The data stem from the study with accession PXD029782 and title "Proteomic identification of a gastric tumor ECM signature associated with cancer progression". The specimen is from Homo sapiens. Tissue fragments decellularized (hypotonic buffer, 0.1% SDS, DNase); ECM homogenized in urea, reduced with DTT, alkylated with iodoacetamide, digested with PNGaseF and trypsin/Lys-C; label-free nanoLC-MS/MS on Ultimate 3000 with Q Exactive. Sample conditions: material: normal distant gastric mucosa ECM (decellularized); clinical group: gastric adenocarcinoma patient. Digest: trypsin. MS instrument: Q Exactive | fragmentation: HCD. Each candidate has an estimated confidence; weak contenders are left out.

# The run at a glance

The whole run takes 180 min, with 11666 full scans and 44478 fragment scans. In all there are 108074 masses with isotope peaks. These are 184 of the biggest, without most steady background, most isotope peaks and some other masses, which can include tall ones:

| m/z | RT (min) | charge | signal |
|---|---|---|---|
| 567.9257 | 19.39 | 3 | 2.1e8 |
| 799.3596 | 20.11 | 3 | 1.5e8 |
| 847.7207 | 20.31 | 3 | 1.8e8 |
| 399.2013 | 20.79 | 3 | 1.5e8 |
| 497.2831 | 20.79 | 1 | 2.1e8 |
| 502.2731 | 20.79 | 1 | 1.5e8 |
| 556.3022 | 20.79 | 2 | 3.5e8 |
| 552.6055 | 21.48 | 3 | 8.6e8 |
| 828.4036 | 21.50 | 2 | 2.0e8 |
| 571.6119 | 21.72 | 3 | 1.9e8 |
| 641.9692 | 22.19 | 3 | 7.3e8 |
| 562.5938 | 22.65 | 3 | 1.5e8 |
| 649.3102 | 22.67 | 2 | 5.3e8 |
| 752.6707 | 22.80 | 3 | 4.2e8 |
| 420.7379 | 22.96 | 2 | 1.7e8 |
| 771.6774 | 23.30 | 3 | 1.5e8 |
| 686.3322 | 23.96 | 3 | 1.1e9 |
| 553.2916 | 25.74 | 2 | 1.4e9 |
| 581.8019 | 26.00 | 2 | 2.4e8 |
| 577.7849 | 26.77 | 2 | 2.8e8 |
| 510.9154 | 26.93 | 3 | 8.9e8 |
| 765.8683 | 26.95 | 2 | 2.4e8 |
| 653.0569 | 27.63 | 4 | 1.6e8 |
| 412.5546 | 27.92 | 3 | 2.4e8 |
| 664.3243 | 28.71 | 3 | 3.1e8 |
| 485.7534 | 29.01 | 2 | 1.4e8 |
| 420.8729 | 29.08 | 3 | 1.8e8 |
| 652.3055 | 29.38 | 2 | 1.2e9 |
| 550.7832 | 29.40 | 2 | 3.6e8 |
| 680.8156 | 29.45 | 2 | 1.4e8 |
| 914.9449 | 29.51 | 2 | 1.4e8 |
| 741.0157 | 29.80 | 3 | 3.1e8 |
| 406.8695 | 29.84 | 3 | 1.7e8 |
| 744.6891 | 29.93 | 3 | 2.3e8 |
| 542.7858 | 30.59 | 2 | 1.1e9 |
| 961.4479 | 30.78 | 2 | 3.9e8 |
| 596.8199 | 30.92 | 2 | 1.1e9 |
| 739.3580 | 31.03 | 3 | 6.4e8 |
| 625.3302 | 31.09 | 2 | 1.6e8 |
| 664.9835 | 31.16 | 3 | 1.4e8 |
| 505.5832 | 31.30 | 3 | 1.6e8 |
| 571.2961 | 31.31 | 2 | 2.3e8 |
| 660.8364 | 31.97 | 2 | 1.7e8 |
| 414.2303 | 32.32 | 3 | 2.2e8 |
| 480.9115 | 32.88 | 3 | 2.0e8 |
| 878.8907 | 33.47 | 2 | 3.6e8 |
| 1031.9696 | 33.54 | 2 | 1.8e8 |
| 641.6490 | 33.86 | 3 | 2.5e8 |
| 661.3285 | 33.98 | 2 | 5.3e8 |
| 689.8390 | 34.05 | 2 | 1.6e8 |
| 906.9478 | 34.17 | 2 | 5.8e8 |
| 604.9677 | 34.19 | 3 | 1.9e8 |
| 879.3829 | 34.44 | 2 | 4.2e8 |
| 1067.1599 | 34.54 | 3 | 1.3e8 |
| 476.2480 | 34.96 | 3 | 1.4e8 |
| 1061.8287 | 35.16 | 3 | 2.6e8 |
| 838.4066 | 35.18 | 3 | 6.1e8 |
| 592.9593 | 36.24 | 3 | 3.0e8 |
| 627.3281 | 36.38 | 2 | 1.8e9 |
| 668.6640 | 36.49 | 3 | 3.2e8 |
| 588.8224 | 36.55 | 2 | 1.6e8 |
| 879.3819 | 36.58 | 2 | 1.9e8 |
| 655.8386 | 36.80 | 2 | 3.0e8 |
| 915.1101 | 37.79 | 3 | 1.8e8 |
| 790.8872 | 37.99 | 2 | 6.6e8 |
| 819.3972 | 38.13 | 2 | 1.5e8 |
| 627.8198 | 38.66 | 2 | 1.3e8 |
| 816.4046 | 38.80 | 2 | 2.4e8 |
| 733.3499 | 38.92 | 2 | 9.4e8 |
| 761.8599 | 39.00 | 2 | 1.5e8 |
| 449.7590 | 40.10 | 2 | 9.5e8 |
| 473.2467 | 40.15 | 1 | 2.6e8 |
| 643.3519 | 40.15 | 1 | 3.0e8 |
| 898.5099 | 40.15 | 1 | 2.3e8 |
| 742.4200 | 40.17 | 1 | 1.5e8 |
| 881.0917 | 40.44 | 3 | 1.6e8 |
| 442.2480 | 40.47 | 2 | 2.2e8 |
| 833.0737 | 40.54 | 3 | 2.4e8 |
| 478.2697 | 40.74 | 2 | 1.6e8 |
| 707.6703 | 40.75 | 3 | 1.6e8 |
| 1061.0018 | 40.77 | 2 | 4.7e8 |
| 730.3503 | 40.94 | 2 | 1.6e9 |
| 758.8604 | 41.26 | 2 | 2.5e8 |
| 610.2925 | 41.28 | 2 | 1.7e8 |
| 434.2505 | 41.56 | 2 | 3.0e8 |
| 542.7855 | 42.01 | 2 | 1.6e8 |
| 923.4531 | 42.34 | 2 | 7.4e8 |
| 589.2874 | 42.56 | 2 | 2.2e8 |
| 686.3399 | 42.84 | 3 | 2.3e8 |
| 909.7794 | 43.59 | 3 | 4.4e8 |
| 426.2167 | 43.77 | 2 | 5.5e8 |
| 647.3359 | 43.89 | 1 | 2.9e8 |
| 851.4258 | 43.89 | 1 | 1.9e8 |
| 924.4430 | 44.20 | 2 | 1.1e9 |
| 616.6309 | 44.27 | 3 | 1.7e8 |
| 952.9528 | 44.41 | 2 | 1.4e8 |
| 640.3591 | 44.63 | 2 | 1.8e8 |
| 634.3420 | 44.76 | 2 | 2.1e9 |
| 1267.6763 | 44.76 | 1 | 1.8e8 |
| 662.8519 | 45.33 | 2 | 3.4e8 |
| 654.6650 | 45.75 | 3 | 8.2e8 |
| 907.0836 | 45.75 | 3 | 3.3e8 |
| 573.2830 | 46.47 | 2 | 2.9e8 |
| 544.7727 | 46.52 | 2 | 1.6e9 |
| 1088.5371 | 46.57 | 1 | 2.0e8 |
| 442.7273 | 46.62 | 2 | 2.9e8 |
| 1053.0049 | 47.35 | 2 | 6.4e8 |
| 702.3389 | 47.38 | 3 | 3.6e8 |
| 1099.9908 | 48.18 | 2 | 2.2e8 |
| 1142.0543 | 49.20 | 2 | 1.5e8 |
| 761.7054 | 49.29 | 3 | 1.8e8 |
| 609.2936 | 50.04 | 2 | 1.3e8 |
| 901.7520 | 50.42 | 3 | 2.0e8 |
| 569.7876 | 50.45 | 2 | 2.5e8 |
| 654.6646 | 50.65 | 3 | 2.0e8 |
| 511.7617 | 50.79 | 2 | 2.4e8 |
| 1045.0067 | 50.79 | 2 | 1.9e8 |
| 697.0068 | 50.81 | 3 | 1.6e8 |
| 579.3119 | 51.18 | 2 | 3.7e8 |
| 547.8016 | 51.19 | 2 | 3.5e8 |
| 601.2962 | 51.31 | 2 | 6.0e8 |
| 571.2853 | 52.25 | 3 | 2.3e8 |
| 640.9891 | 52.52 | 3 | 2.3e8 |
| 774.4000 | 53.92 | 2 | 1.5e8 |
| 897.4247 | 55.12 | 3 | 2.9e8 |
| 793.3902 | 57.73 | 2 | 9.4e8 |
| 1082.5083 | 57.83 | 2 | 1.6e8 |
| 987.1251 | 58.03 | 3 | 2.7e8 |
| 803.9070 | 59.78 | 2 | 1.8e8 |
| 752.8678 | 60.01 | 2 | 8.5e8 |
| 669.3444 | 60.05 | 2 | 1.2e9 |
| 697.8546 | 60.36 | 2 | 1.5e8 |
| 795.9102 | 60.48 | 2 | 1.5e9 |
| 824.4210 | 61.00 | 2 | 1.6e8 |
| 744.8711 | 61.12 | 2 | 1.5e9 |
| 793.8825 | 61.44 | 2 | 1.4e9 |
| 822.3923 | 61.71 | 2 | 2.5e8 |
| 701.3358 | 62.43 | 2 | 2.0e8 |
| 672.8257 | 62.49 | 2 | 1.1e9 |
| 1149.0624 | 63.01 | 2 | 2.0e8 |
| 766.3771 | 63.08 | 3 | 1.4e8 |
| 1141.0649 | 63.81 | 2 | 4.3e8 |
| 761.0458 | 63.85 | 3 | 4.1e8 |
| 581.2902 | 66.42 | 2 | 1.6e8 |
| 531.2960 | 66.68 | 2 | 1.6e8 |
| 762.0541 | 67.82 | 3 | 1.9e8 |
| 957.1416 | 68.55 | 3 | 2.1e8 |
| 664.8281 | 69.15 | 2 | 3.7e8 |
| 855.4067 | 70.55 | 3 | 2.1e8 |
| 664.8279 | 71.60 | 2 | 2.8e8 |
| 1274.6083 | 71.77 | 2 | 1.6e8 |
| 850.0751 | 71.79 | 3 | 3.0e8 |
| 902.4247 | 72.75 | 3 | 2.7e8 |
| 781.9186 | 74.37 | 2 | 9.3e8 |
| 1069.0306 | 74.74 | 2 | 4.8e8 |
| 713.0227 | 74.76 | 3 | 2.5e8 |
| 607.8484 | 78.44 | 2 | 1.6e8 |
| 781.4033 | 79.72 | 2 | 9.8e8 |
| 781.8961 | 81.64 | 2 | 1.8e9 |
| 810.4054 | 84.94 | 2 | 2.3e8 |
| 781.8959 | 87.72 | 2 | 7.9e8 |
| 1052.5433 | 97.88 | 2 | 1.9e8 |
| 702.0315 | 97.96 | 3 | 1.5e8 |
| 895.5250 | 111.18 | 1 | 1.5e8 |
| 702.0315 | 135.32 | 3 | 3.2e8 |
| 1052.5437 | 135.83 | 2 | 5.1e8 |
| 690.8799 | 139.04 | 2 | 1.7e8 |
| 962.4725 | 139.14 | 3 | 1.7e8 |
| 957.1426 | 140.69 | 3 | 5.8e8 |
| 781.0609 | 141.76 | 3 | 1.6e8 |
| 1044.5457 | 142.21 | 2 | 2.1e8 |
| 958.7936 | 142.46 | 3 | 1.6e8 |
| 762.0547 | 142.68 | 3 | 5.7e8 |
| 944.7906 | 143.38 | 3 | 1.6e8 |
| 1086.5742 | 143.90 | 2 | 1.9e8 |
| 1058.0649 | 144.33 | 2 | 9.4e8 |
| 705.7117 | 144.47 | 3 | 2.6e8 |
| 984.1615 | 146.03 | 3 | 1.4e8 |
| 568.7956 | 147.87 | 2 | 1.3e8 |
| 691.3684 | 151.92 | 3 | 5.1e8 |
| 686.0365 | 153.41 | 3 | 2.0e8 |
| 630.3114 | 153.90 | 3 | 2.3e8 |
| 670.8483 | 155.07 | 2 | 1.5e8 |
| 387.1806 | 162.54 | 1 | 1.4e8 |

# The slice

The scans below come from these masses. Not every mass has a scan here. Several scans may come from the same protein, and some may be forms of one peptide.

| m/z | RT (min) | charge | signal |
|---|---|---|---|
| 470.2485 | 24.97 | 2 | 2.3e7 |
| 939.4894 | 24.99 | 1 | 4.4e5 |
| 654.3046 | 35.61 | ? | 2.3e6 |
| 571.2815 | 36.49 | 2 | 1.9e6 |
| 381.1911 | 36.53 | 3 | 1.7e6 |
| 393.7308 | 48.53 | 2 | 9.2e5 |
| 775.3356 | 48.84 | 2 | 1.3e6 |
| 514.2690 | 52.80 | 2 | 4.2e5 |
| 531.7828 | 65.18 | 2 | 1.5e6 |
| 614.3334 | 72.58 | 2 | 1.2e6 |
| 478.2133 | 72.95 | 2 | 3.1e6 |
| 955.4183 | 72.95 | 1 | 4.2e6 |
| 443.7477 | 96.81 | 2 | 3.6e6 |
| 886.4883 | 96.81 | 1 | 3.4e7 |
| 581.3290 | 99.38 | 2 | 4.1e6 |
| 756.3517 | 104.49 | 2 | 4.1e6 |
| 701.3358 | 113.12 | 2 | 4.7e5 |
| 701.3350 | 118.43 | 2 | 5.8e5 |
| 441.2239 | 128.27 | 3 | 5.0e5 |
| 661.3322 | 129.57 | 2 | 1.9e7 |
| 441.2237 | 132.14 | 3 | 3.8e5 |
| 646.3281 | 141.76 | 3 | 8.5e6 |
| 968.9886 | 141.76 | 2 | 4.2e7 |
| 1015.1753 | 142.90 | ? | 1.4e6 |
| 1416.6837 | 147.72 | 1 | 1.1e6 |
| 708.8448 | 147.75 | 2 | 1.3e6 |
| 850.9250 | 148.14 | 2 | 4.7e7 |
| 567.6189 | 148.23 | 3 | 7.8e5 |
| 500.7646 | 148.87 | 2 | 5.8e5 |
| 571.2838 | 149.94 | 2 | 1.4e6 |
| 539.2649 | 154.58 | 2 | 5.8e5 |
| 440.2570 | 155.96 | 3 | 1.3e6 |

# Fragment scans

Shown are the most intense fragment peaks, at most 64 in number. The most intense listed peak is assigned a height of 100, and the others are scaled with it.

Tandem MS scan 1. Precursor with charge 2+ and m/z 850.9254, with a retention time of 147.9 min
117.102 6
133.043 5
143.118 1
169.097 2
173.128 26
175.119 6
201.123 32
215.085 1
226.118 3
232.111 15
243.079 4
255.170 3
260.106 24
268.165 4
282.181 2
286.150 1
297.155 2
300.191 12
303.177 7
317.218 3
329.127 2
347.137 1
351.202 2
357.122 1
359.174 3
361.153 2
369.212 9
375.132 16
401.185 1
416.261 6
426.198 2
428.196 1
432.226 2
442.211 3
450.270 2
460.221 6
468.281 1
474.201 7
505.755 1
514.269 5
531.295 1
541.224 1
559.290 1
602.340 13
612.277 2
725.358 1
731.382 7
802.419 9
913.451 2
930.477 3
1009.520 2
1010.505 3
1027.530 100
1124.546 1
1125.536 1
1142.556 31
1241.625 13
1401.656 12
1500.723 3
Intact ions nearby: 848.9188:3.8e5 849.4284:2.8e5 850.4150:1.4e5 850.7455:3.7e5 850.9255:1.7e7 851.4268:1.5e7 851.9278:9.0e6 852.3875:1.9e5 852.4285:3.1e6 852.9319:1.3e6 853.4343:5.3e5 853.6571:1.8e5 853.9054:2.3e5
Best hit: SIVC[+57.0215]VDPQAEWIQR
Conf.: 0.99
Close rivals: none in contention
From: C-X-C motif chemokine 13 (CXCL13, O43927)
Explained peaks: 133.043 C(cam) immonium | 173.128 a2 | 175.119 y1 | 201.123 b2 | 226.118 int PQ | 232.111 int VC[+57.0215]-28 | 260.106 int VC[+57.0215] | 282.181 b3-18 | 286.150 y2-17 | 297.155 int PQA | 300.191 b3 | 303.177 y2 | 359.174 int VC[+57.0215]V | 375.132 int C[+57.0215]VD | 416.261 y3 | 426.198 int PQAE | 432.226 a4 | 442.211 b4-18 | 460.221 b4 | 474.201 int VC[+57.0215]VD | 505.755 y8-17^2 | 514.269 y8^2 | 531.295 a5 | 559.290 b5 | 602.340 y4 | 612.277 int PQAEW | 725.358 int PQAEWI | 731.382 y5 | 802.419 y6 | 913.451 y7-17 | 930.477 y7 | 1009.520 y8-18 | 1010.505 y8-17 | 1027.530 y8 | 1124.546 y9-18 | 1125.536 y9-17 | 1142.556 y9 | 1241.625 y10 | 1401.656 y11 | 1500.723 y12

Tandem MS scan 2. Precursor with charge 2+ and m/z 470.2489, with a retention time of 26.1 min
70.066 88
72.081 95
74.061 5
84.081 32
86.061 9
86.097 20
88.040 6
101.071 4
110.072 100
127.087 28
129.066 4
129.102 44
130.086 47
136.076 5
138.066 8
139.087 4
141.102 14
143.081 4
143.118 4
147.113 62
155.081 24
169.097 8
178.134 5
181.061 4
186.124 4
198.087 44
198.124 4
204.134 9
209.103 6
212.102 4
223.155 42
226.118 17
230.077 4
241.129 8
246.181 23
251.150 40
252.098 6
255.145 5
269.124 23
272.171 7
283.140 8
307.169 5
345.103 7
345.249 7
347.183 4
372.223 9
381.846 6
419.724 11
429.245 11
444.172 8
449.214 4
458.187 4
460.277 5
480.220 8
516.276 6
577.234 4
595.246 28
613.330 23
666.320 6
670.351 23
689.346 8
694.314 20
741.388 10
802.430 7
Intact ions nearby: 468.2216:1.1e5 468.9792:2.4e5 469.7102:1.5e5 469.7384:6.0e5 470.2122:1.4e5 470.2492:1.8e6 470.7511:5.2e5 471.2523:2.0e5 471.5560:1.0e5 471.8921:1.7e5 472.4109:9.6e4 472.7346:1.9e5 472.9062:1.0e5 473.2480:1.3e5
Best hit: HLNDDVVK
Conf.: 0.99
Close rivals: none in contention
From: Caveolin-1 (CAV1, Q03135)
Explained peaks: 72.081 V immonium | 84.081 K-17 immonium | 86.097 L/I immonium | 88.040 D immonium | 110.072 H immonium | 129.102 y1-18 | 130.086 y1-17 | 147.113 y1 | 223.155 a2 | 230.077 int ND | 246.181 y2 | 251.150 b2 | 345.103 int NDD | 345.249 y3 | 347.183 b3-18 | 444.172 int NDDV | 458.187 int LNDD | 460.277 y4 | 480.220 b4 | 577.234 b5-18 | 595.246 b5 | 666.320 a6 | 689.346 y6 | 694.314 b6 | 802.430 y7

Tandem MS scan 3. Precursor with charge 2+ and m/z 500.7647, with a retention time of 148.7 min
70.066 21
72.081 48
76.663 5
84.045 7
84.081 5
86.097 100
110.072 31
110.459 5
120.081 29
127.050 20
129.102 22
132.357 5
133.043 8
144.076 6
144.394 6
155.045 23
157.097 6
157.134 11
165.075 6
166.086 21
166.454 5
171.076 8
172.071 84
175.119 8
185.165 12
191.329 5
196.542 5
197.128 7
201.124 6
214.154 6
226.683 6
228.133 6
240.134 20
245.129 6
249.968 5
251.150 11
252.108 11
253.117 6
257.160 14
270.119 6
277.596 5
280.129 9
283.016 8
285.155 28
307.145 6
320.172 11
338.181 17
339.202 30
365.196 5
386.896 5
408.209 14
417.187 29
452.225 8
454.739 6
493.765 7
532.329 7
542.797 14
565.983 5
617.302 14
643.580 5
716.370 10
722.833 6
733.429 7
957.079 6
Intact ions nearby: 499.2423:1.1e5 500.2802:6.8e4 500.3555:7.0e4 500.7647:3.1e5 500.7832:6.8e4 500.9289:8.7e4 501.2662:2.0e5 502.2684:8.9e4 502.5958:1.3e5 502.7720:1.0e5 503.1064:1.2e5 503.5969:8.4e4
Best hit: GNLVSIHNF
Conf.: 0.99
Close rivals: none in contention
From: Bone marrow proteoglycan (PRG2, P13727)
Explained peaks: 72.081 V immonium | 86.097 L/I immonium | 110.072 H immonium | 120.081 F immonium | 144.076 a2 | 155.045 b2-17 | 166.086 y1 | 172.071 b2 | 201.124 int SI | 228.133 int NL | 251.150 int IH | 252.108 int HN | 257.160 a3 | 280.129 y2 | 285.155 b3 | 320.172 int SIH-18 | 338.181 int SIH | 417.187 y3 | 452.225 int SIHN | 617.302 y5 | 716.370 y6

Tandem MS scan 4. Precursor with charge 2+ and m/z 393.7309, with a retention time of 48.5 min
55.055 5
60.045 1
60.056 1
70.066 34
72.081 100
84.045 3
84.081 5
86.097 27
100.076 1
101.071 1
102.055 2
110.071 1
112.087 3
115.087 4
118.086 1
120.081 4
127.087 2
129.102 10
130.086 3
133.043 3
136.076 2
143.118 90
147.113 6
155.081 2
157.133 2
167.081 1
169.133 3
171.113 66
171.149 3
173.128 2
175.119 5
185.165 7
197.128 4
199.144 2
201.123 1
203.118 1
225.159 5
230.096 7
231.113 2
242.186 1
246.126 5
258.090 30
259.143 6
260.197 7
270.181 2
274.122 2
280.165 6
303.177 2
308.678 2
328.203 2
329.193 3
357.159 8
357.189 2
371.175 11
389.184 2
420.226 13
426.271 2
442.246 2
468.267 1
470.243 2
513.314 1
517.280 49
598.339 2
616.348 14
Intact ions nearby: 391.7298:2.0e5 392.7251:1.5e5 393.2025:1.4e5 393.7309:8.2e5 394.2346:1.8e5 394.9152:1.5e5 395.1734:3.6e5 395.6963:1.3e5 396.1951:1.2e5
Best hit: AVVPC[+57.0215]IK
Conf.: 0.95
Close rivals: none in contention
From: Caveolin-1 (CAV1, Q03135) (or a close relative)
Explained peaks: 70.066 P immonium | 72.081 V immonium | 84.081 K-17 immonium | 86.097 L/I immonium | 129.102 y1-18 | 130.086 y1-17 | 133.043 C(cam) immonium | 143.118 a2 | 147.113 y1 | 169.133 int VP-28 | 171.113 b2 | 171.149 int VV-28 | 197.128 int VP | 199.144 int VV | 230.096 int PC[+57.0215]-28 | 242.186 a3 | 246.126 int C[+57.0215]I-28 | 258.090 int PC[+57.0215] | 259.143 y4^2 | 260.197 y2 | 270.181 b3 | 274.122 int C[+57.0215]I | 308.678 y5^2 | 357.159 int VPC[+57.0215] | 371.175 int PC[+57.0215]I | 420.226 y3 | 470.243 int VPC[+57.0215]I | 517.280 y4 | 616.348 y5

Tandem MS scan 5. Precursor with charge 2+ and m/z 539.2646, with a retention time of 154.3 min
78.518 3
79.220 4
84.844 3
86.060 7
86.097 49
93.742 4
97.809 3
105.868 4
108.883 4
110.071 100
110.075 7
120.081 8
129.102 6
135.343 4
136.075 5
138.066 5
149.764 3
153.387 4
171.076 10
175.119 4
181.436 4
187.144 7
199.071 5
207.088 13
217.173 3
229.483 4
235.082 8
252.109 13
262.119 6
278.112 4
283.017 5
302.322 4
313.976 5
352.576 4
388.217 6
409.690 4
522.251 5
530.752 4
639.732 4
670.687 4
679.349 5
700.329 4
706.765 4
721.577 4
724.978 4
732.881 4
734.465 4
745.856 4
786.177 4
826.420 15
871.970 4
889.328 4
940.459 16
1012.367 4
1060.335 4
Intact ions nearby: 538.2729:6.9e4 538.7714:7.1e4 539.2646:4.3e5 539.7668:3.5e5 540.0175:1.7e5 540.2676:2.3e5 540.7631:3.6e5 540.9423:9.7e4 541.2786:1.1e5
Best hit: HNFNINYR
Conf.: 0.95
Close rivals: none in contention
From: Bone marrow proteoglycan (PRG2, P13727)
Explained peaks: 86.097 L/I immonium | 110.071 H immonium | 120.081 F immonium | 136.075 Y immonium | 175.119 y1 | 235.082 b2-17 | 252.109 b2 | 262.119 int NF | 278.112 int NY | 530.752 precursor-17^2 | 679.349 y5 | 826.420 y6 | 940.459 y7

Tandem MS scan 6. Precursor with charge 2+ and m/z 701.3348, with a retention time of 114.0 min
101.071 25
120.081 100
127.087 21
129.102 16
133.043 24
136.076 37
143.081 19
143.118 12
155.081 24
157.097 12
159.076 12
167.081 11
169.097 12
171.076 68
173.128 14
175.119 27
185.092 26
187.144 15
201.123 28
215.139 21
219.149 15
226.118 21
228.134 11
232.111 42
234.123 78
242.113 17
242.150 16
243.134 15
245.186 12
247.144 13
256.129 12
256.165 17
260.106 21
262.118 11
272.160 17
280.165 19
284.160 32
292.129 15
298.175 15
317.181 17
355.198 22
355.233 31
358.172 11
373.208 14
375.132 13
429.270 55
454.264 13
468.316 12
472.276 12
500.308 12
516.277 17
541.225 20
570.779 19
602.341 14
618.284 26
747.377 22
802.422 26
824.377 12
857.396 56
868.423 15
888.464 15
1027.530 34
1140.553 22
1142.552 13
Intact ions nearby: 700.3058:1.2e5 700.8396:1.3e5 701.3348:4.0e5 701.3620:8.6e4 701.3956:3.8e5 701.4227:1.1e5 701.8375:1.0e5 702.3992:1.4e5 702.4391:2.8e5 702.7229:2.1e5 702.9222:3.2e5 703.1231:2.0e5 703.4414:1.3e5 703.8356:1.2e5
Compared with scan 1, this peptide measures about 299.18 Da lighter. Recurring here: scan 1's y1, y4, y6, y8 and y9. Moved by the same mass: scan 1's b5 to 260.106 (b2 here).
Best hit: C[+57.0215]VDPQAEWIQR
Conf.: 0.60
Close rivals: another sequence or form (0.40)
From: C-X-C motif chemokine 13 (CXCL13, O43927), if the peptide is right
Explained peaks: 101.071 Q immonium | 133.043 a1 | 175.119 y1 | 232.111 a2 | 260.106 b2 | 375.132 b3 | 602.341 y4 | 802.422 y6 | 1027.530 y8 | 1142.552 y9

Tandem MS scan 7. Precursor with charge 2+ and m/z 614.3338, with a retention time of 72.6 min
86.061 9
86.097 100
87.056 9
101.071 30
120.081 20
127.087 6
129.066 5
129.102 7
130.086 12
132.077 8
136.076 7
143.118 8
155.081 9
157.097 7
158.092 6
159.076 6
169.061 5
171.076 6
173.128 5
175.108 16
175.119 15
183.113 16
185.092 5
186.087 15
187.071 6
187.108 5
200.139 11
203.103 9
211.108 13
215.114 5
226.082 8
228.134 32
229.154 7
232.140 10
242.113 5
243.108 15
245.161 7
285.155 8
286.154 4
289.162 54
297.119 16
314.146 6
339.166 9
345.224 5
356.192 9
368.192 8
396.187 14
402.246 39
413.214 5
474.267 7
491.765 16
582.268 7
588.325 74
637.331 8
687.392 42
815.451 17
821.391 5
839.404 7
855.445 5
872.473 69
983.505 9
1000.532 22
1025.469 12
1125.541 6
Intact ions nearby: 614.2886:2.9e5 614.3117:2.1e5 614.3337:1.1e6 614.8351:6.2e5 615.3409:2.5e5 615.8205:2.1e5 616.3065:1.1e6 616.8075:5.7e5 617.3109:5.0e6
Best hit: LNQGQVWIGGR
Conf.: 0.99
Close rivals: none in contention
From: Bone marrow proteoglycan (PRG2, P13727)
Explained peaks: 86.097 L/I immonium | 87.056 N immonium | 101.071 Q immonium | 158.092 y1-17 | 175.119 y1 | 186.087 int QG | 200.139 a2 | 211.108 b2-17 | 215.114 y2-17 | 228.134 b2 | 232.140 y2 | 243.108 int NQ | 285.155 int GQV | 286.154 y5-17^2 | 289.162 y3 | 314.146 int QGQ | 339.166 b3-17 | 356.192 b3 | 396.187 b4-17 | 402.246 y4 | 413.214 b4 | 588.325 y5 | 687.392 y6 | 815.451 y7 | 855.445 y8-17 | 872.473 y8 | 983.505 y9-17 | 1000.532 y9

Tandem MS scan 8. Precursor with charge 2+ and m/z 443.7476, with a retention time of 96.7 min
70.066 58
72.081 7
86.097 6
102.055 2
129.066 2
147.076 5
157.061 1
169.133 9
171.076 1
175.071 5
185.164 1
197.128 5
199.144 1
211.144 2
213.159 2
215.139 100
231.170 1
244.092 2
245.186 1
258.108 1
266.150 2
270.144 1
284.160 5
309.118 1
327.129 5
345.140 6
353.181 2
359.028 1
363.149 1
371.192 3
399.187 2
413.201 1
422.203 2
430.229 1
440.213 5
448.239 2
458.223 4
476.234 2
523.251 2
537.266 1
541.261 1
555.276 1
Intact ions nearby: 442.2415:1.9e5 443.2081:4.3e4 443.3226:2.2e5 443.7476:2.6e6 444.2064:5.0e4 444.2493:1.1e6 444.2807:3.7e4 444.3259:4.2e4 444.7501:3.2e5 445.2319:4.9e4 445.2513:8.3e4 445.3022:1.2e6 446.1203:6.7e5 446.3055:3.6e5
Best hit: SSSTLPVPV
Conf.: 0.98
Close rivals: none in contention
From: C-X-C motif chemokine 13 (CXCL13, O43927)
Explained peaks: 70.066 P immonium | 72.081 V immonium | 86.097 L/I immonium | 147.076 a2 | 157.061 b2-18 | 175.071 b2 | 197.128 y2-18 | 211.144 int LP | 215.139 y2 | 244.092 b3-18 | 345.140 b4-18 | 363.149 b4 | 448.239 a5 | 458.223 b5-18 | 476.234 b5 | 555.276 b6-18

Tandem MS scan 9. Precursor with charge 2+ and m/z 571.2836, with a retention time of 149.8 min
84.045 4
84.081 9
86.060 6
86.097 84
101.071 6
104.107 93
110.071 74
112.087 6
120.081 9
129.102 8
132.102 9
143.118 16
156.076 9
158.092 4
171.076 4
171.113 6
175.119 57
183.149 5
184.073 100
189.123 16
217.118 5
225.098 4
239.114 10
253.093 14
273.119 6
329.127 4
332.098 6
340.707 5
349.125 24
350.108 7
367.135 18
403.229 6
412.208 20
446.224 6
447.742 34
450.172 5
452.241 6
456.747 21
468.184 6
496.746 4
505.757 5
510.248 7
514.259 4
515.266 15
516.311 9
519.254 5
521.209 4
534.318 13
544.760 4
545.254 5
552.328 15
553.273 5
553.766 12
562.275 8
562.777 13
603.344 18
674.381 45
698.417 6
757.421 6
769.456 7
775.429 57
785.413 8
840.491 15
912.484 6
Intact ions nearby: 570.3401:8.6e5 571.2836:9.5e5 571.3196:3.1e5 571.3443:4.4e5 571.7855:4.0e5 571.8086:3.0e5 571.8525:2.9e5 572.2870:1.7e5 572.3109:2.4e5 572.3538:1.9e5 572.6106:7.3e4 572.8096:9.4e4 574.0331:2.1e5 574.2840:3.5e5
Best hit: NN[+0.9840]HTASILDR
Conf.: 0.80
Close rivals: N[+0.9840]NHTASILDR (0.15)
Localization is not certain.
From: CD63 antigen (CD63, P08962)
Explained peaks (first sequence): 86.097 L/I immonium | 110.071 H immonium | 112.087 R-17 immonium | 158.092 y1-17 | 175.119 y1 | 225.098 int N[+0.9840]H-28 | 239.114 int HT | 253.093 int N[+0.9840]H | 273.119 y2-17 | 349.125 b3-18 | 350.108 b3-17 | 367.135 b3 | 403.229 y3 | 447.742 y8-18^2 | 450.172 b4-18 | 456.747 y8^2 | 468.184 b4 | 514.259 y9^2 | 516.311 y4 | 521.209 b5-18 | 562.275 precursor-18^2 | 603.344 y5 | 674.381 y6 | 757.421 y7-18 | 775.429 y7 | 912.484 y8

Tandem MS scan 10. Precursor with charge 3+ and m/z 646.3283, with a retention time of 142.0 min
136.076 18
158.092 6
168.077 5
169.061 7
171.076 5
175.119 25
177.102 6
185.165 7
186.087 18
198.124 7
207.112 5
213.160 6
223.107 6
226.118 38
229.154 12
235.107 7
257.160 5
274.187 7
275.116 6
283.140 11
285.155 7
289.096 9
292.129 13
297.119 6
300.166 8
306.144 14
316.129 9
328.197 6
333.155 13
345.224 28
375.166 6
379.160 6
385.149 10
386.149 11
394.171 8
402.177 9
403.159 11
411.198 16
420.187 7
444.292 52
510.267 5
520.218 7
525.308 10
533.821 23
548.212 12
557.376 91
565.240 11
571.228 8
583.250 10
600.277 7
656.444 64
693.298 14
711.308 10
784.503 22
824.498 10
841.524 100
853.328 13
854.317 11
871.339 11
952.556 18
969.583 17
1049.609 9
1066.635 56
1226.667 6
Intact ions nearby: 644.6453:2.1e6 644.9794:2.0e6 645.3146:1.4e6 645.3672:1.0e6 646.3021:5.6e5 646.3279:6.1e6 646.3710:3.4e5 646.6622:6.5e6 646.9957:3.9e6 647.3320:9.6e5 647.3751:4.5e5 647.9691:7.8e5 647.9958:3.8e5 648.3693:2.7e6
Best hit: QGFSYQC[+57.0215]PQGQVIVAVR
Conf.: 0.99
Close rivals: none in contention
From: Dermatopontin (DPT, Q07507)
Explained peaks: 136.076 Y immonium | 158.092 a2 | 168.077 b2-18 | 169.061 b2-17 | 175.119 y1 | 185.165 int VI-28 | 186.087 b2 | 198.124 int PQ-28 | 207.112 int FS-28 | 213.160 int VI | 226.118 int PQ | 235.107 int FS | 257.160 y2-17 | 274.187 y2 | 283.140 int PQG | 285.155 int GQV | 289.096 int QC[+57.0215] | 292.129 int YQ | 316.129 b3-17 | 328.197 y3-17 | 333.155 b3 | 345.224 y3 | 379.160 int SYQ | 386.149 int QC[+57.0215]P | 402.177 b4-18 | 403.159 b4-17 | 411.198 int PQGQ | 420.187 b4 | 444.292 y4 | 510.267 int PQGQV | 525.308 y10-17^2 | 533.821 y10^2 | 557.376 y5 | 565.240 b5-18 | 583.250 b5 | 656.444 y6 | 693.298 b6-18 | 711.308 b6 | 784.503 y7 | 824.498 y8-17 | 841.524 y8 | 853.328 b7-18 | 854.317 b7-17 | 871.339 b7 | 952.556 y9-17 | 969.583 y9 | 1049.609 y10-17 | 1066.635 y10 | 1226.667 y11

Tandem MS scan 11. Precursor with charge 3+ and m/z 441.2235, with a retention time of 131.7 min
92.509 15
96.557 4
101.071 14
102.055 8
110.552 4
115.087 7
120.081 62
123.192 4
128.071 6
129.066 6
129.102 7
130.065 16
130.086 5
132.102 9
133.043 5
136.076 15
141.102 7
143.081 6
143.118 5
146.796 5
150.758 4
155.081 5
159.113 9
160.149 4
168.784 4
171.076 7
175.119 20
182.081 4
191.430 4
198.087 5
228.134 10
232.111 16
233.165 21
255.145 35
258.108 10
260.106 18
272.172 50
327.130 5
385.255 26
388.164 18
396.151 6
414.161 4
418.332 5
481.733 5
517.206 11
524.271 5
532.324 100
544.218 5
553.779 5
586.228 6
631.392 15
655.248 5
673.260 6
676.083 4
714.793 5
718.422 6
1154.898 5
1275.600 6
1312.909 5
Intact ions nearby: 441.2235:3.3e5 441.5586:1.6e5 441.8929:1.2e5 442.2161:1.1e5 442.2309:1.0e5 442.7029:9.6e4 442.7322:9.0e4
Best hit: C[+57.0215]VQESSVFIPR
Conf.: 0.99
Close rivals: none in contention
From: C-X-C motif chemokine 13 (CXCL13, O43927)
Explained peaks: 101.071 Q immonium | 102.055 E immonium | 120.081 F immonium | 133.043 a1 | 175.119 y1 | 228.134 int VQ | 232.111 a2 | 255.145 y2-17 | 258.108 int QE | 260.106 b2 | 272.172 y2 | 385.255 y3 | 388.164 b3 | 517.206 b4 | 532.324 y4 | 586.228 b5-18 | 631.392 y5 | 673.260 b6-18 | 718.422 y6

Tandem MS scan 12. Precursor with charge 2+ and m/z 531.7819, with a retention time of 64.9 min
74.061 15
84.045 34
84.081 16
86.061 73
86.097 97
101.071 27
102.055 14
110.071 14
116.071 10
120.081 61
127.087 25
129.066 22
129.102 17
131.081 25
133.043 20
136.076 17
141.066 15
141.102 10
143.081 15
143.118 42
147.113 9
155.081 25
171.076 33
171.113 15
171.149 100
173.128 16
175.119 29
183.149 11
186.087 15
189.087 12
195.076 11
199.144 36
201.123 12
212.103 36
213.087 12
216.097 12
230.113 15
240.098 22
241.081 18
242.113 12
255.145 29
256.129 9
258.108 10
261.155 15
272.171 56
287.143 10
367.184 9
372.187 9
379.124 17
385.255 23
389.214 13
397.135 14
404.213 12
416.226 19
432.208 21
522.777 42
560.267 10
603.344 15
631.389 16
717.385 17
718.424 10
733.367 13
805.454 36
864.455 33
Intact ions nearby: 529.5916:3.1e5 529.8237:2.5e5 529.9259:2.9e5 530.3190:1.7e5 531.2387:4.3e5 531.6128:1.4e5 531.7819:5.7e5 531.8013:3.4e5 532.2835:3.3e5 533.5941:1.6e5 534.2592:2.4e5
Against scan 11, this peptide measures about 259.10 Da lighter. Recurring here: scan 11's y1, y2, y3, y5 and y6. Moved by the same mass: scan 11's b4 to 258.108 (b2 here).
Best hit: QESSVFIPR
Conf.: 0.99
Close rivals: none in contention
From: C-X-C motif chemokine 13 (CXCL13, O43927)
Explained peaks: 84.045 E-18 immonium | 86.097 L/I immonium | 101.071 a1 | 102.055 E immonium | 120.081 F immonium | 175.119 y1 | 230.113 a2 | 240.098 b2-18 | 241.081 b2-17 | 255.145 y2-17 | 258.108 b2 | 272.171 y2 | 385.255 y3 | 522.777 precursor-18^2 | 631.389 y5 | 718.424 y6 | 805.454 y7

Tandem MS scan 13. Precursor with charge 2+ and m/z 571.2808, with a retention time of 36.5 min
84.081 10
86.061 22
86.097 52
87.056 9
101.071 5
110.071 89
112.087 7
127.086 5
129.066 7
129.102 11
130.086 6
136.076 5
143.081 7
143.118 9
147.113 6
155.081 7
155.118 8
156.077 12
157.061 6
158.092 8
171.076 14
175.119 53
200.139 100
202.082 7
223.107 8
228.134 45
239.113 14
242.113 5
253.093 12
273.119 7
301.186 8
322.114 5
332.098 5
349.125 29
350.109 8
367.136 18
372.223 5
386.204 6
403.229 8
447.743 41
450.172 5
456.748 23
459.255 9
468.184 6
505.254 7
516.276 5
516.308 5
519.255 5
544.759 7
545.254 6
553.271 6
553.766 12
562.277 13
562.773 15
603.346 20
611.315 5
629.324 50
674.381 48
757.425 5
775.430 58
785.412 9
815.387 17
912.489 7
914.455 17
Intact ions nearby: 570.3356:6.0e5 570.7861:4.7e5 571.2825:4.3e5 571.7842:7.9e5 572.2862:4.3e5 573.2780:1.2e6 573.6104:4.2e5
Best hit: N[+0.9840]NHTASILDR
Conf.: 0.55
Close rivals: NN[+0.9840]HTASILDR (0.40)
Localization is not certain.
From: CD63 antigen (CD63, P08962)
Explained peaks (first sequence): 86.097 L/I immonium | 87.056 N immonium | 110.071 H immonium | 112.087 R-17 immonium | 158.092 y1-17 | 175.119 y1 | 202.082 a2 | 239.113 int HT | 273.119 y2-17 | 349.125 b3-18 | 350.109 b3-17 | 367.136 b3 | 386.204 y3-17 | 403.229 y3 | 447.743 y8-18^2 | 450.172 b4-18 | 456.748 y8^2 | 468.184 b4 | 505.254 y9-17^2 | 516.308 y4 | 562.277 precursor-18^2 | 562.773 precursor-17^2 | 603.346 y5 | 674.381 y6 | 757.425 y7-18 | 775.430 y7 | 912.489 y8

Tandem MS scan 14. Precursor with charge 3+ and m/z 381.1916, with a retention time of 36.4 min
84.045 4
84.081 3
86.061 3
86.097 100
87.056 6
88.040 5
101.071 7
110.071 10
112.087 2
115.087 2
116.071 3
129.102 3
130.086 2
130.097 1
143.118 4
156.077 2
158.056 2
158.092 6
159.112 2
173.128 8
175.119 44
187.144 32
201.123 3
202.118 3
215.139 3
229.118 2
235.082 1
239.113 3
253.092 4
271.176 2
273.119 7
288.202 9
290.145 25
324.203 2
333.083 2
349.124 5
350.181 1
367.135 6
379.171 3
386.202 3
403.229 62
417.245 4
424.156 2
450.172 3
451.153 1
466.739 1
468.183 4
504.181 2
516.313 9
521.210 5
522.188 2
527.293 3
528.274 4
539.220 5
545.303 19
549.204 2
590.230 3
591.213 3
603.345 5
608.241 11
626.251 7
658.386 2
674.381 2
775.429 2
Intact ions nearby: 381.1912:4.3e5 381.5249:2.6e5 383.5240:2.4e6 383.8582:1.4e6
Best hit: N[+0.9840]NHTASILDR
Conf.: 0.65
Close rivals: NN[+0.9840]HTASILDR (0.35)
Localization is not certain.
From: CD63 antigen (CD63, P08962)
Explained peaks (first sequence): 86.097 L/I immonium | 87.056 N immonium | 88.040 a1 | 110.071 H immonium | 112.087 R-17 immonium | 158.092 y1-17 | 173.128 int SI-28 | 175.119 y1 | 201.123 int SI | 202.118 y3^2 | 229.118 int LD | 239.113 int HT | 273.119 y2-17 | 290.145 y2 | 349.124 b3-18 | 367.135 b3 | 386.202 y3-17 | 403.229 y3 | 450.172 b4-18 | 451.153 b4-17 | 468.183 b4 | 516.313 y4 | 521.210 b5-18 | 522.188 b5-17 | 539.220 b5 | 603.345 y5 | 608.241 b6-18 | 626.251 b6 | 674.381 y6 | 775.429 y7

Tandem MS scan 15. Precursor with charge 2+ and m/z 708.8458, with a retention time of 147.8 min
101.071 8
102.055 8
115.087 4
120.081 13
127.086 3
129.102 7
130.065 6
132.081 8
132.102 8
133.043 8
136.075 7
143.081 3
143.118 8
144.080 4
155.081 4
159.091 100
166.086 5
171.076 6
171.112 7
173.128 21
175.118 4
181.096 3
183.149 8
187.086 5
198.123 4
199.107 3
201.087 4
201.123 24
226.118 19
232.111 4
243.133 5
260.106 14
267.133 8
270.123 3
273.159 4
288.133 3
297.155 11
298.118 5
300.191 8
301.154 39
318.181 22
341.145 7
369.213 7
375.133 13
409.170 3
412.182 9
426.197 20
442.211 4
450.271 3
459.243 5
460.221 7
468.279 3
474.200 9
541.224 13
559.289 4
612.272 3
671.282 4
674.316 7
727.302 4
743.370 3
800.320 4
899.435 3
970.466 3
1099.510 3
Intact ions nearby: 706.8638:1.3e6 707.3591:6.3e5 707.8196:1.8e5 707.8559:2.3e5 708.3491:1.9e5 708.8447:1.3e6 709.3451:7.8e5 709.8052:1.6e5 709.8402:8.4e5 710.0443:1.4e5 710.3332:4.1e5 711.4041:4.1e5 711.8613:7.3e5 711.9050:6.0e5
Compared with scan 1, this peptide measures about 284.16 Da lighter. Recurring here: that scan's b2, b3, b4 and b5. Shifted by that mass: scan 1's y3 to 132.102 (y1 here), y4 to 318.181 (y2 here), y8 to 743.370 (y6 here).
Best hit: SIVC[+57.0215]VDPQAEWI
Conf.: 0.99
Close rivals: none in contention
From: C-X-C motif chemokine 13 (CXCL13, O43927)
Explained peaks: 101.071 Q immonium | 102.055 E immonium | 132.102 y1 | 133.043 C(cam) immonium | 159.091 W immonium | 173.128 a2 | 201.123 b2 | 297.155 int PQA | 300.191 b3 | 318.181 y2 | 341.145 int DPQ | 375.133 int C[+57.0215]VD | 412.182 int DPQA | 426.197 int PQAE | 442.211 b4-18 | 460.221 b4 | 474.200 int VC[+57.0215]VD | 559.289 b5 | 612.272 int PQAEW | 674.316 b6 | 743.370 y6 | 899.435 b8 | 970.466 b9 | 1099.510 b10

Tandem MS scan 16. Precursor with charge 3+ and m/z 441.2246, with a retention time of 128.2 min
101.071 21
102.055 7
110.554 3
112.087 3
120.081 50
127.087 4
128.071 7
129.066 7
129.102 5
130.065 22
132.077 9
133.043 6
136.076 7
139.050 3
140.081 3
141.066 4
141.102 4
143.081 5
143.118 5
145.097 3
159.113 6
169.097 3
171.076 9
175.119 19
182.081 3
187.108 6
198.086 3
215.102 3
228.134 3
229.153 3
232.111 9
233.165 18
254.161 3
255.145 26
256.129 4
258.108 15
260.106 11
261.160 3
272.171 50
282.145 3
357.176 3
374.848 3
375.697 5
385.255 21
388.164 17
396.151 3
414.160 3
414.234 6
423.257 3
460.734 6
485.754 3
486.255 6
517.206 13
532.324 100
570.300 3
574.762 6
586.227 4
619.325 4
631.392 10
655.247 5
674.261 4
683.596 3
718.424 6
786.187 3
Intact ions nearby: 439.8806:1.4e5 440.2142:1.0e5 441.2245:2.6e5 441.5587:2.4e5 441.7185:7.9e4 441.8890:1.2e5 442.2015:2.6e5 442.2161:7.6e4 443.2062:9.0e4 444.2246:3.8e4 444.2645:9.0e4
Same precursor as scan 11, but 4 min earlier. Recurring here: scan 11's b3, b4, y1, y2, y3, y4, y5 and y6.
Best hit: C[+57.0215]VQESSVFIPR
Conf.: 0.99
Close rivals: none in contention
From: C-X-C motif chemokine 13 (CXCL13, O43927)
Explained peaks: 101.071 Q immonium | 102.055 E immonium | 112.087 R-17 immonium | 120.081 F immonium | 133.043 a1 | 159.113 int SV-28 | 169.097 int SV-18 | 175.119 y1 | 187.108 int SV | 228.134 int VQ | 232.111 a2 | 233.165 int FI-28 | 254.161 y2-18 | 255.145 y2-17 | 258.108 int QE | 260.106 b2 | 261.160 int FI | 272.171 y2 | 357.176 int VQE | 385.255 y3 | 388.164 b3 | 517.206 b4 | 532.324 y4 | 586.227 b5-18 | 631.392 y5 | 718.424 y6

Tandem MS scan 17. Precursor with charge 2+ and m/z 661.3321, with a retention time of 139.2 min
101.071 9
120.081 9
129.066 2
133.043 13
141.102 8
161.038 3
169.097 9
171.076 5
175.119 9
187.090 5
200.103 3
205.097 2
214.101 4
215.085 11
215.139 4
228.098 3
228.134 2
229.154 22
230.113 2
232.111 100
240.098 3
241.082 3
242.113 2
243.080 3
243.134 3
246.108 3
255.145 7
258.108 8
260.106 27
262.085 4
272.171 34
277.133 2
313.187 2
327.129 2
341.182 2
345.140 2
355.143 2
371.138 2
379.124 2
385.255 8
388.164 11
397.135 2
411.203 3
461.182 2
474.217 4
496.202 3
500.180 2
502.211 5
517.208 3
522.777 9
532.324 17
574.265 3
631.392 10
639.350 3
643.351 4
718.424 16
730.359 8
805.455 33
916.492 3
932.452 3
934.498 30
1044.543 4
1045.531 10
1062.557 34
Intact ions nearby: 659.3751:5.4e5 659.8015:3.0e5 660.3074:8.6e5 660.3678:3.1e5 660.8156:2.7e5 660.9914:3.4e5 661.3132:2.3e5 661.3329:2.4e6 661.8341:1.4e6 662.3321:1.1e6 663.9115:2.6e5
The same neutral mass as scan 11, at another charge, but 7 min later. The peaks in common include scan 11's b3, b4, y1, y2, y3, y4, y5 and y6.
Best hit: C[+57.0215]VQESSVFIPR
Conf.: 0.99
Close rivals: none in contention
From: C-X-C motif chemokine 13 (CXCL13, O43927)
Explained peaks: 101.071 Q immonium | 120.081 F immonium | 133.043 a1 | 175.119 y1 | 228.134 int VQ | 230.113 int QE-28 | 232.111 a2 | 240.098 int QE-18 | 255.145 y2-17 | 258.108 int QE | 260.106 b2 | 272.171 y2 | 327.129 int QES-18 | 345.140 int QES | 371.138 b3-17 | 385.255 y3 | 388.164 b3 | 500.180 b4-17 | 517.208 b4 | 522.777 y9-18^2 | 532.324 y4 | 631.392 y5 | 718.424 y6 | 805.455 y7 | 916.492 y8-18 | 934.498 y8 | 1044.543 y9-18 | 1045.531 y9-17 | 1062.557 y9

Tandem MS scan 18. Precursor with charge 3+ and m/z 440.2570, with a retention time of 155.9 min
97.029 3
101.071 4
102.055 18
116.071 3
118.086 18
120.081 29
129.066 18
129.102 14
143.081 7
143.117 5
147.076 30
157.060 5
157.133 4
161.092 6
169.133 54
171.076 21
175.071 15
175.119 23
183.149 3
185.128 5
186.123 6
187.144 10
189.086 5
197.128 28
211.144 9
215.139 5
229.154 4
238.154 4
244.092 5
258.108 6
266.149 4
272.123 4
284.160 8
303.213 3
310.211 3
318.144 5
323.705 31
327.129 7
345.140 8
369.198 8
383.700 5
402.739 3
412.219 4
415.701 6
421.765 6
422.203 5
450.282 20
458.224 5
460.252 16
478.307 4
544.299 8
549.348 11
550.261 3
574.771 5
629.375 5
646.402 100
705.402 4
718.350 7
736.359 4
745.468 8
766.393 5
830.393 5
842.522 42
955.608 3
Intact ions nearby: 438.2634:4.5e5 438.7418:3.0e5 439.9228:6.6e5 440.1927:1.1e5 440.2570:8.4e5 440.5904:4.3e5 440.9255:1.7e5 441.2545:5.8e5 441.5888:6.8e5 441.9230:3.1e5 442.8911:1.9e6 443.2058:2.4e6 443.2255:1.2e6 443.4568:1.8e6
Best hit: SSSTLPVPVFKR as its M+1 isotope
Conf.: 0.99
Close rivals: none in contention
From: C-X-C motif chemokine 13 (CXCL13, O43927)
Explained peaks: 120.081 F immonium | 147.076 a2 | 157.060 b2-18 | 161.092 int ST-28 | 169.133 int PV-28 | 171.076 int ST-18 | 175.071 b2 | 175.119 y1 | 183.149 int LP-28 | 187.144 int TL-28 | 189.086 int ST | 197.128 int PV | 211.144 int LP | 215.139 int TL | 244.092 b3-18 | 303.213 y2 | 310.211 int LPV | 323.705 y5^2 | 345.140 b4-18 | 421.765 y7^2 | 450.282 y3 | 458.224 b5-18 | 478.307 y8^2 | 549.348 y4 | 629.375 y5-17 | 646.402 y5 | 745.468 y6 | 842.522 y7 | 955.608 y8

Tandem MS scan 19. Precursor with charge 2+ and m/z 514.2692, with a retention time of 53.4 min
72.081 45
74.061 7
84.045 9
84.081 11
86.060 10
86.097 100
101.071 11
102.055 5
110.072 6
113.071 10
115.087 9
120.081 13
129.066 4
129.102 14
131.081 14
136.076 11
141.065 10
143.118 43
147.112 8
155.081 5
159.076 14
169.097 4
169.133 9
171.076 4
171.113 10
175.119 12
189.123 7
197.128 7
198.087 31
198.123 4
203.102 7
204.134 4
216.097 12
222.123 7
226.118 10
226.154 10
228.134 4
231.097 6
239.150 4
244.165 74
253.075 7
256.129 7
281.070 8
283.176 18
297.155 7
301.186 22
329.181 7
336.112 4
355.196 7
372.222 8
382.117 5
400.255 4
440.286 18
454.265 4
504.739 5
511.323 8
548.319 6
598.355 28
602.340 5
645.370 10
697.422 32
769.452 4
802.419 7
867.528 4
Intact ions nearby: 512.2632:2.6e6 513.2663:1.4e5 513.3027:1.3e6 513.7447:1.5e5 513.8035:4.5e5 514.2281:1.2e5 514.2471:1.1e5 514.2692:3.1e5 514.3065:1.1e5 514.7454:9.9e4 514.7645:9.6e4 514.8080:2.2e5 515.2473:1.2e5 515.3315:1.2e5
Best hit: not identified

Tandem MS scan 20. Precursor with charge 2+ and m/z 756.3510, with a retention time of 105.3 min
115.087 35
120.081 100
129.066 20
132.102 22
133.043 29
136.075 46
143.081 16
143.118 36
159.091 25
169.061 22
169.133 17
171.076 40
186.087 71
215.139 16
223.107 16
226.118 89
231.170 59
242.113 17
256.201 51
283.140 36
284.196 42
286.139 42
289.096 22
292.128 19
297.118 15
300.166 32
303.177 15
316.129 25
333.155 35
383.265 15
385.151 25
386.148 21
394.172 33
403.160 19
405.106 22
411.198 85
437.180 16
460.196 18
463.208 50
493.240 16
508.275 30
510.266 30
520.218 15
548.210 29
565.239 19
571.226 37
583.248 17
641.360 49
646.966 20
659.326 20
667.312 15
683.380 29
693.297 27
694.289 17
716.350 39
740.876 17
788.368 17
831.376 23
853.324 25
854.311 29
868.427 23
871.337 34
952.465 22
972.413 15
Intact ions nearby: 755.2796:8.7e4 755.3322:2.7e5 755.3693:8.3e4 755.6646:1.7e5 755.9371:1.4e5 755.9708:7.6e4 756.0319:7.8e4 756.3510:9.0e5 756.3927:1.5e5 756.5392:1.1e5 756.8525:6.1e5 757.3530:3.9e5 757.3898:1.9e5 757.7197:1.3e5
Relative to scan 10, this peptide measures about 425.28 Da lighter. Recurring here: scan 10's b2, b3, b5 and b7. Moved by the same mass: that scan's y5 to 132.102 (y1 here), y6 to 231.170 (y2 here), y10 to 641.360 (y6 here).
Best hit: QGFSYQC[+57.0215]PQGQVI
Conf.: 0.99
Close rivals: none in contention
From: Dermatopontin (DPT, Q07507)
Explained peaks: 120.081 F immonium | 132.102 y1 | 133.043 C(cam) immonium | 136.075 Y immonium | 169.061 b2-17 | 186.087 b2 | 231.170 y2 | 283.140 int PQG | 292.128 int GFS | 316.129 b3-17 | 333.155 b3 | 386.148 int QC[+57.0215]P | 403.160 b4-17 | 411.198 int PQGQ | 510.266 int PQGQV | 565.239 b5-18 | 583.248 b5 | 641.360 y6 | 693.297 b6-18 | 853.324 b7-18 | 854.311 b7-17 | 871.337 b7

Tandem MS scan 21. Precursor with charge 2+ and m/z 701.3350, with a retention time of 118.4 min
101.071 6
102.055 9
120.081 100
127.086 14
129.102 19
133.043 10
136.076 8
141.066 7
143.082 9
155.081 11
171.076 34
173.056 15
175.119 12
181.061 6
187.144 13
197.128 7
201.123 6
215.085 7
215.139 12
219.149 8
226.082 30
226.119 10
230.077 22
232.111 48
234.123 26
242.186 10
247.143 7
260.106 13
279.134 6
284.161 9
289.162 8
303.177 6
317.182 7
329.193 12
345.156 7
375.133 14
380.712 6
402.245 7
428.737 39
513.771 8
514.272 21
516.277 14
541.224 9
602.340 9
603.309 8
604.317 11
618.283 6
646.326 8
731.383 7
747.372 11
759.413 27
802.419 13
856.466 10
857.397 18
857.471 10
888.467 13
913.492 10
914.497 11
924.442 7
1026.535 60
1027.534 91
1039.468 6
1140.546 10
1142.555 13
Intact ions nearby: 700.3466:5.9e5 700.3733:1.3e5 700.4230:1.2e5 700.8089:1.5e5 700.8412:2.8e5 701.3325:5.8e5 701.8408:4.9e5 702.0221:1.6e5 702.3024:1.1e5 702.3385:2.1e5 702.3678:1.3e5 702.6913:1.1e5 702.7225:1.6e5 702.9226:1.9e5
Compared with scan 1, the neutral mass is about 299.18 Da lighter. Shared peaks include scan 1's y1, y2, y4, y5, y6, y8, y8^2 and y9. Moved by the same mass: that scan's b5 to 260.106 (b2 here).
Best hit: C[+57.0215]VDPQAEWIQR
Conf.: 0.99
Close rivals: none in contention
From: C-X-C motif chemokine 13 (CXCL13, O43927)
Explained peaks: 101.071 Q immonium | 102.055 E immonium | 133.043 a1 | 175.119 y1 | 232.111 a2 | 260.106 b2 | 303.177 y2 | 375.133 b3 | 514.272 y8^2 | 602.340 y4 | 731.383 y5 | 802.419 y6 | 1027.534 y8 | 1142.555 y9

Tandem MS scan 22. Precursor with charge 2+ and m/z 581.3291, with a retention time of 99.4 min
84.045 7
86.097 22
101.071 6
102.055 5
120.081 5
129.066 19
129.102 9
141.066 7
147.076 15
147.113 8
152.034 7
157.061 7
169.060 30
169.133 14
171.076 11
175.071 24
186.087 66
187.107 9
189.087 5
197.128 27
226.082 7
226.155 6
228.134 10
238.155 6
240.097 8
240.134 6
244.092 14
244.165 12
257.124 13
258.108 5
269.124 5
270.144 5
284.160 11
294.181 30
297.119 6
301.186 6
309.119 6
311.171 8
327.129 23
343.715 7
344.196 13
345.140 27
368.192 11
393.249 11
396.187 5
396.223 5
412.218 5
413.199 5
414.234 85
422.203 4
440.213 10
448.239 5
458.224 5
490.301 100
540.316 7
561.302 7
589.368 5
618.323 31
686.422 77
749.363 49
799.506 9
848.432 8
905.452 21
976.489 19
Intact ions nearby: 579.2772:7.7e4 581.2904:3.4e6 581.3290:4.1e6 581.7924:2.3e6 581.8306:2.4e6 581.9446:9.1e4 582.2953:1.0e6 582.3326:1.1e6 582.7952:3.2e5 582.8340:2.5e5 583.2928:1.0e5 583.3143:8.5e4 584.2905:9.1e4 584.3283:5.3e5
Best hit: SSSTLPVPVFK
Conf.: 0.99
Close rivals: none in contention
From: C-X-C motif chemokine 13 (CXCL13, O43927)
Explained peaks: 86.097 L/I immonium | 120.081 F immonium | 129.102 y1-18 | 147.076 a2 | 147.113 y1 | 157.061 b2-18 | 175.071 b2 | 244.092 b3-18 | 294.181 y2 | 343.715 y6^2 | 344.196 int PVF | 345.140 b4-18 | 393.249 y3 | 458.224 b5-18 | 490.301 y4 | 540.316 int PVPVF | 589.368 y5 | 686.422 y6 | 799.506 y7

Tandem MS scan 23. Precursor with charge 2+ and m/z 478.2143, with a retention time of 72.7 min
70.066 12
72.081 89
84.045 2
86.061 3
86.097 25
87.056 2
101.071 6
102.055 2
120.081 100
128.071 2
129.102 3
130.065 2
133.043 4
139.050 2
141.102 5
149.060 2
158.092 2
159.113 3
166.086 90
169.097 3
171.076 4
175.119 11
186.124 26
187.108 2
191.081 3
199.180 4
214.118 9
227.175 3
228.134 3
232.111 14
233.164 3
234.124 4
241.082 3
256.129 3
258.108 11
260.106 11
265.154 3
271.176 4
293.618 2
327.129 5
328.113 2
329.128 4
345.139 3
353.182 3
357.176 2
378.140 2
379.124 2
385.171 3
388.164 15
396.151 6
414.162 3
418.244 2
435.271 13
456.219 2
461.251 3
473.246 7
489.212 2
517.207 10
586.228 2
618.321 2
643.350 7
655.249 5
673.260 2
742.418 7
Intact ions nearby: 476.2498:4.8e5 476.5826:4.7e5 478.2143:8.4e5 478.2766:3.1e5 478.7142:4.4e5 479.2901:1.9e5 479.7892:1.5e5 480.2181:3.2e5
Relative to scan 11, the neutral mass is about 366.23 Da lighter. Shared peaks include that scan's b2, b3 and b4. Shifted by that mass: that scan's y4 to 166.086 (y1 here), y5 to 265.154 (y2 here).
Best hit: C[+57.0215]VQESSVF
Conf.: 0.95
Close rivals: none in contention
From: C-X-C motif chemokine 13 (CXCL13, O43927)
Explained peaks: 72.081 V immonium | 84.045 E-18 immonium | 101.071 Q immonium | 102.055 E immonium | 120.081 F immonium | 133.043 a1 | 159.113 int SV-28 | 166.086 y1 | 169.097 int SV-18 | 187.108 int SV | 228.134 int VQ | 232.111 a2 | 258.108 int QE | 260.106 b2 | 265.154 y2 | 327.129 int QES-18 | 345.139 int QES | 357.176 int VQE | 388.164 b3 | 489.212 a4 | 517.207 b4 | 586.228 b5-18 | 673.260 b6-18

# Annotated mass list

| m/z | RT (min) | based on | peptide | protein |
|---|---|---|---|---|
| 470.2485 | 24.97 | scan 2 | HLNDDVVK | CAV1 |
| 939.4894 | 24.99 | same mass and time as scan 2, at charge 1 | HLNDDVVK | CAV1 |
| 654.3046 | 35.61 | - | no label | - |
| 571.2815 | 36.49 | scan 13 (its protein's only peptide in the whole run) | N[+0.9840]NHTASILDR (site uncertain) | CD63 (rests on one peptide) |
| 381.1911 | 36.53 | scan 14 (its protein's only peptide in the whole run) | N[+0.9840]NHTASILDR (site uncertain) | CD63 (rests on one peptide) |
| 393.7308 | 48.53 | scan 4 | AVVPC[+57.0215]IK | CAV1 (or a close relative) |
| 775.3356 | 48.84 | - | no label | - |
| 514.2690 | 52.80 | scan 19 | no label | - |
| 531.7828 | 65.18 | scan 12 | QESSVFIPR | CXCL13 |
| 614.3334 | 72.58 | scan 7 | LNQGQVWIGGR | PRG2 |
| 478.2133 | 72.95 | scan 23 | C[+57.0215]VQESSVF | CXCL13 |
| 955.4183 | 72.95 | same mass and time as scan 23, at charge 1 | C[+57.0215]VQESSVF | CXCL13 |
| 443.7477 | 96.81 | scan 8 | SSSTLPVPV | CXCL13 |
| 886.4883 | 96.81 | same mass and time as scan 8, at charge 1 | SSSTLPVPV | CXCL13 |
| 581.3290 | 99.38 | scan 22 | SSSTLPVPVFK | CXCL13 |
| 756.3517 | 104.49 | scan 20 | QGFSYQC[+57.0215]PQGQVI | DPT |
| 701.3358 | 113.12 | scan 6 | C[+57.0215]VDPQAEWIQR (uncertain) | CXCL13, if the peptide is right |
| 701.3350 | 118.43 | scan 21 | C[+57.0215]VDPQAEWIQR | CXCL13 |
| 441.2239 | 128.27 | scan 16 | C[+57.0215]VQESSVFIPR | CXCL13 |
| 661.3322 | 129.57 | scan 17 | C[+57.0215]VQESSVFIPR | CXCL13 |
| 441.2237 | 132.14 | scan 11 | C[+57.0215]VQESSVFIPR | CXCL13 |
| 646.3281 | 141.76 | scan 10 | QGFSYQC[+57.0215]PQGQVIVAVR | DPT |
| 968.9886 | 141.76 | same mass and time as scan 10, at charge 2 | QGFSYQC[+57.0215]PQGQVIVAVR | DPT |
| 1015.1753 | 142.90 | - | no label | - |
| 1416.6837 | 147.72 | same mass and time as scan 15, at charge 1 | SIVC[+57.0215]VDPQAEWI | CXCL13 |
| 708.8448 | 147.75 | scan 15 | SIVC[+57.0215]VDPQAEWI | CXCL13 |
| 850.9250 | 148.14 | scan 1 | SIVC[+57.0215]VDPQAEWIQR | CXCL13 |
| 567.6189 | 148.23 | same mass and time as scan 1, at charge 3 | SIVC[+57.0215]VDPQAEWIQR | CXCL13 |
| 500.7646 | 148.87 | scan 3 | GNLVSIHNF | PRG2 |
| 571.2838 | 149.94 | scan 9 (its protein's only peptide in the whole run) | NN[+0.9840]HTASILDR (site uncertain) | CD63 (rests on one peptide) |
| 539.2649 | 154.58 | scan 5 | HNFNINYR | PRG2 |
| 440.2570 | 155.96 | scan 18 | SSSTLPVPVFKR as its M+1 isotope | CXCL13 |

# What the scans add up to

- Scans 1, 8, 11, 12, 15, 16, 17, 18, 21, 22 and 23: 9 peptides of C-X-C motif chemokine 13 (CXCL13, O43927). These scans cover residues 35-45, 73-86 and 95-106 of its 109 residues. Scan 6 may belong here too.
- Scans 2 and 4: 2 peptides of Caveolin-1 (CAV1, Q03135). These scans cover residues 58-65 and 129-135 of its 178 residues. 1 of the peptides could also come from a close relative.
- Scans 3, 5 and 7: 3 peptides of Bone marrow proteoglycan (PRG2, P13727). These scans cover residues 131-144 and 152-162 of its 222 residues.
- Scans 10 and 20: 2 peptides of Dermatopontin (DPT, Q07507). These scans cover residues 44-60 of its 201 residues.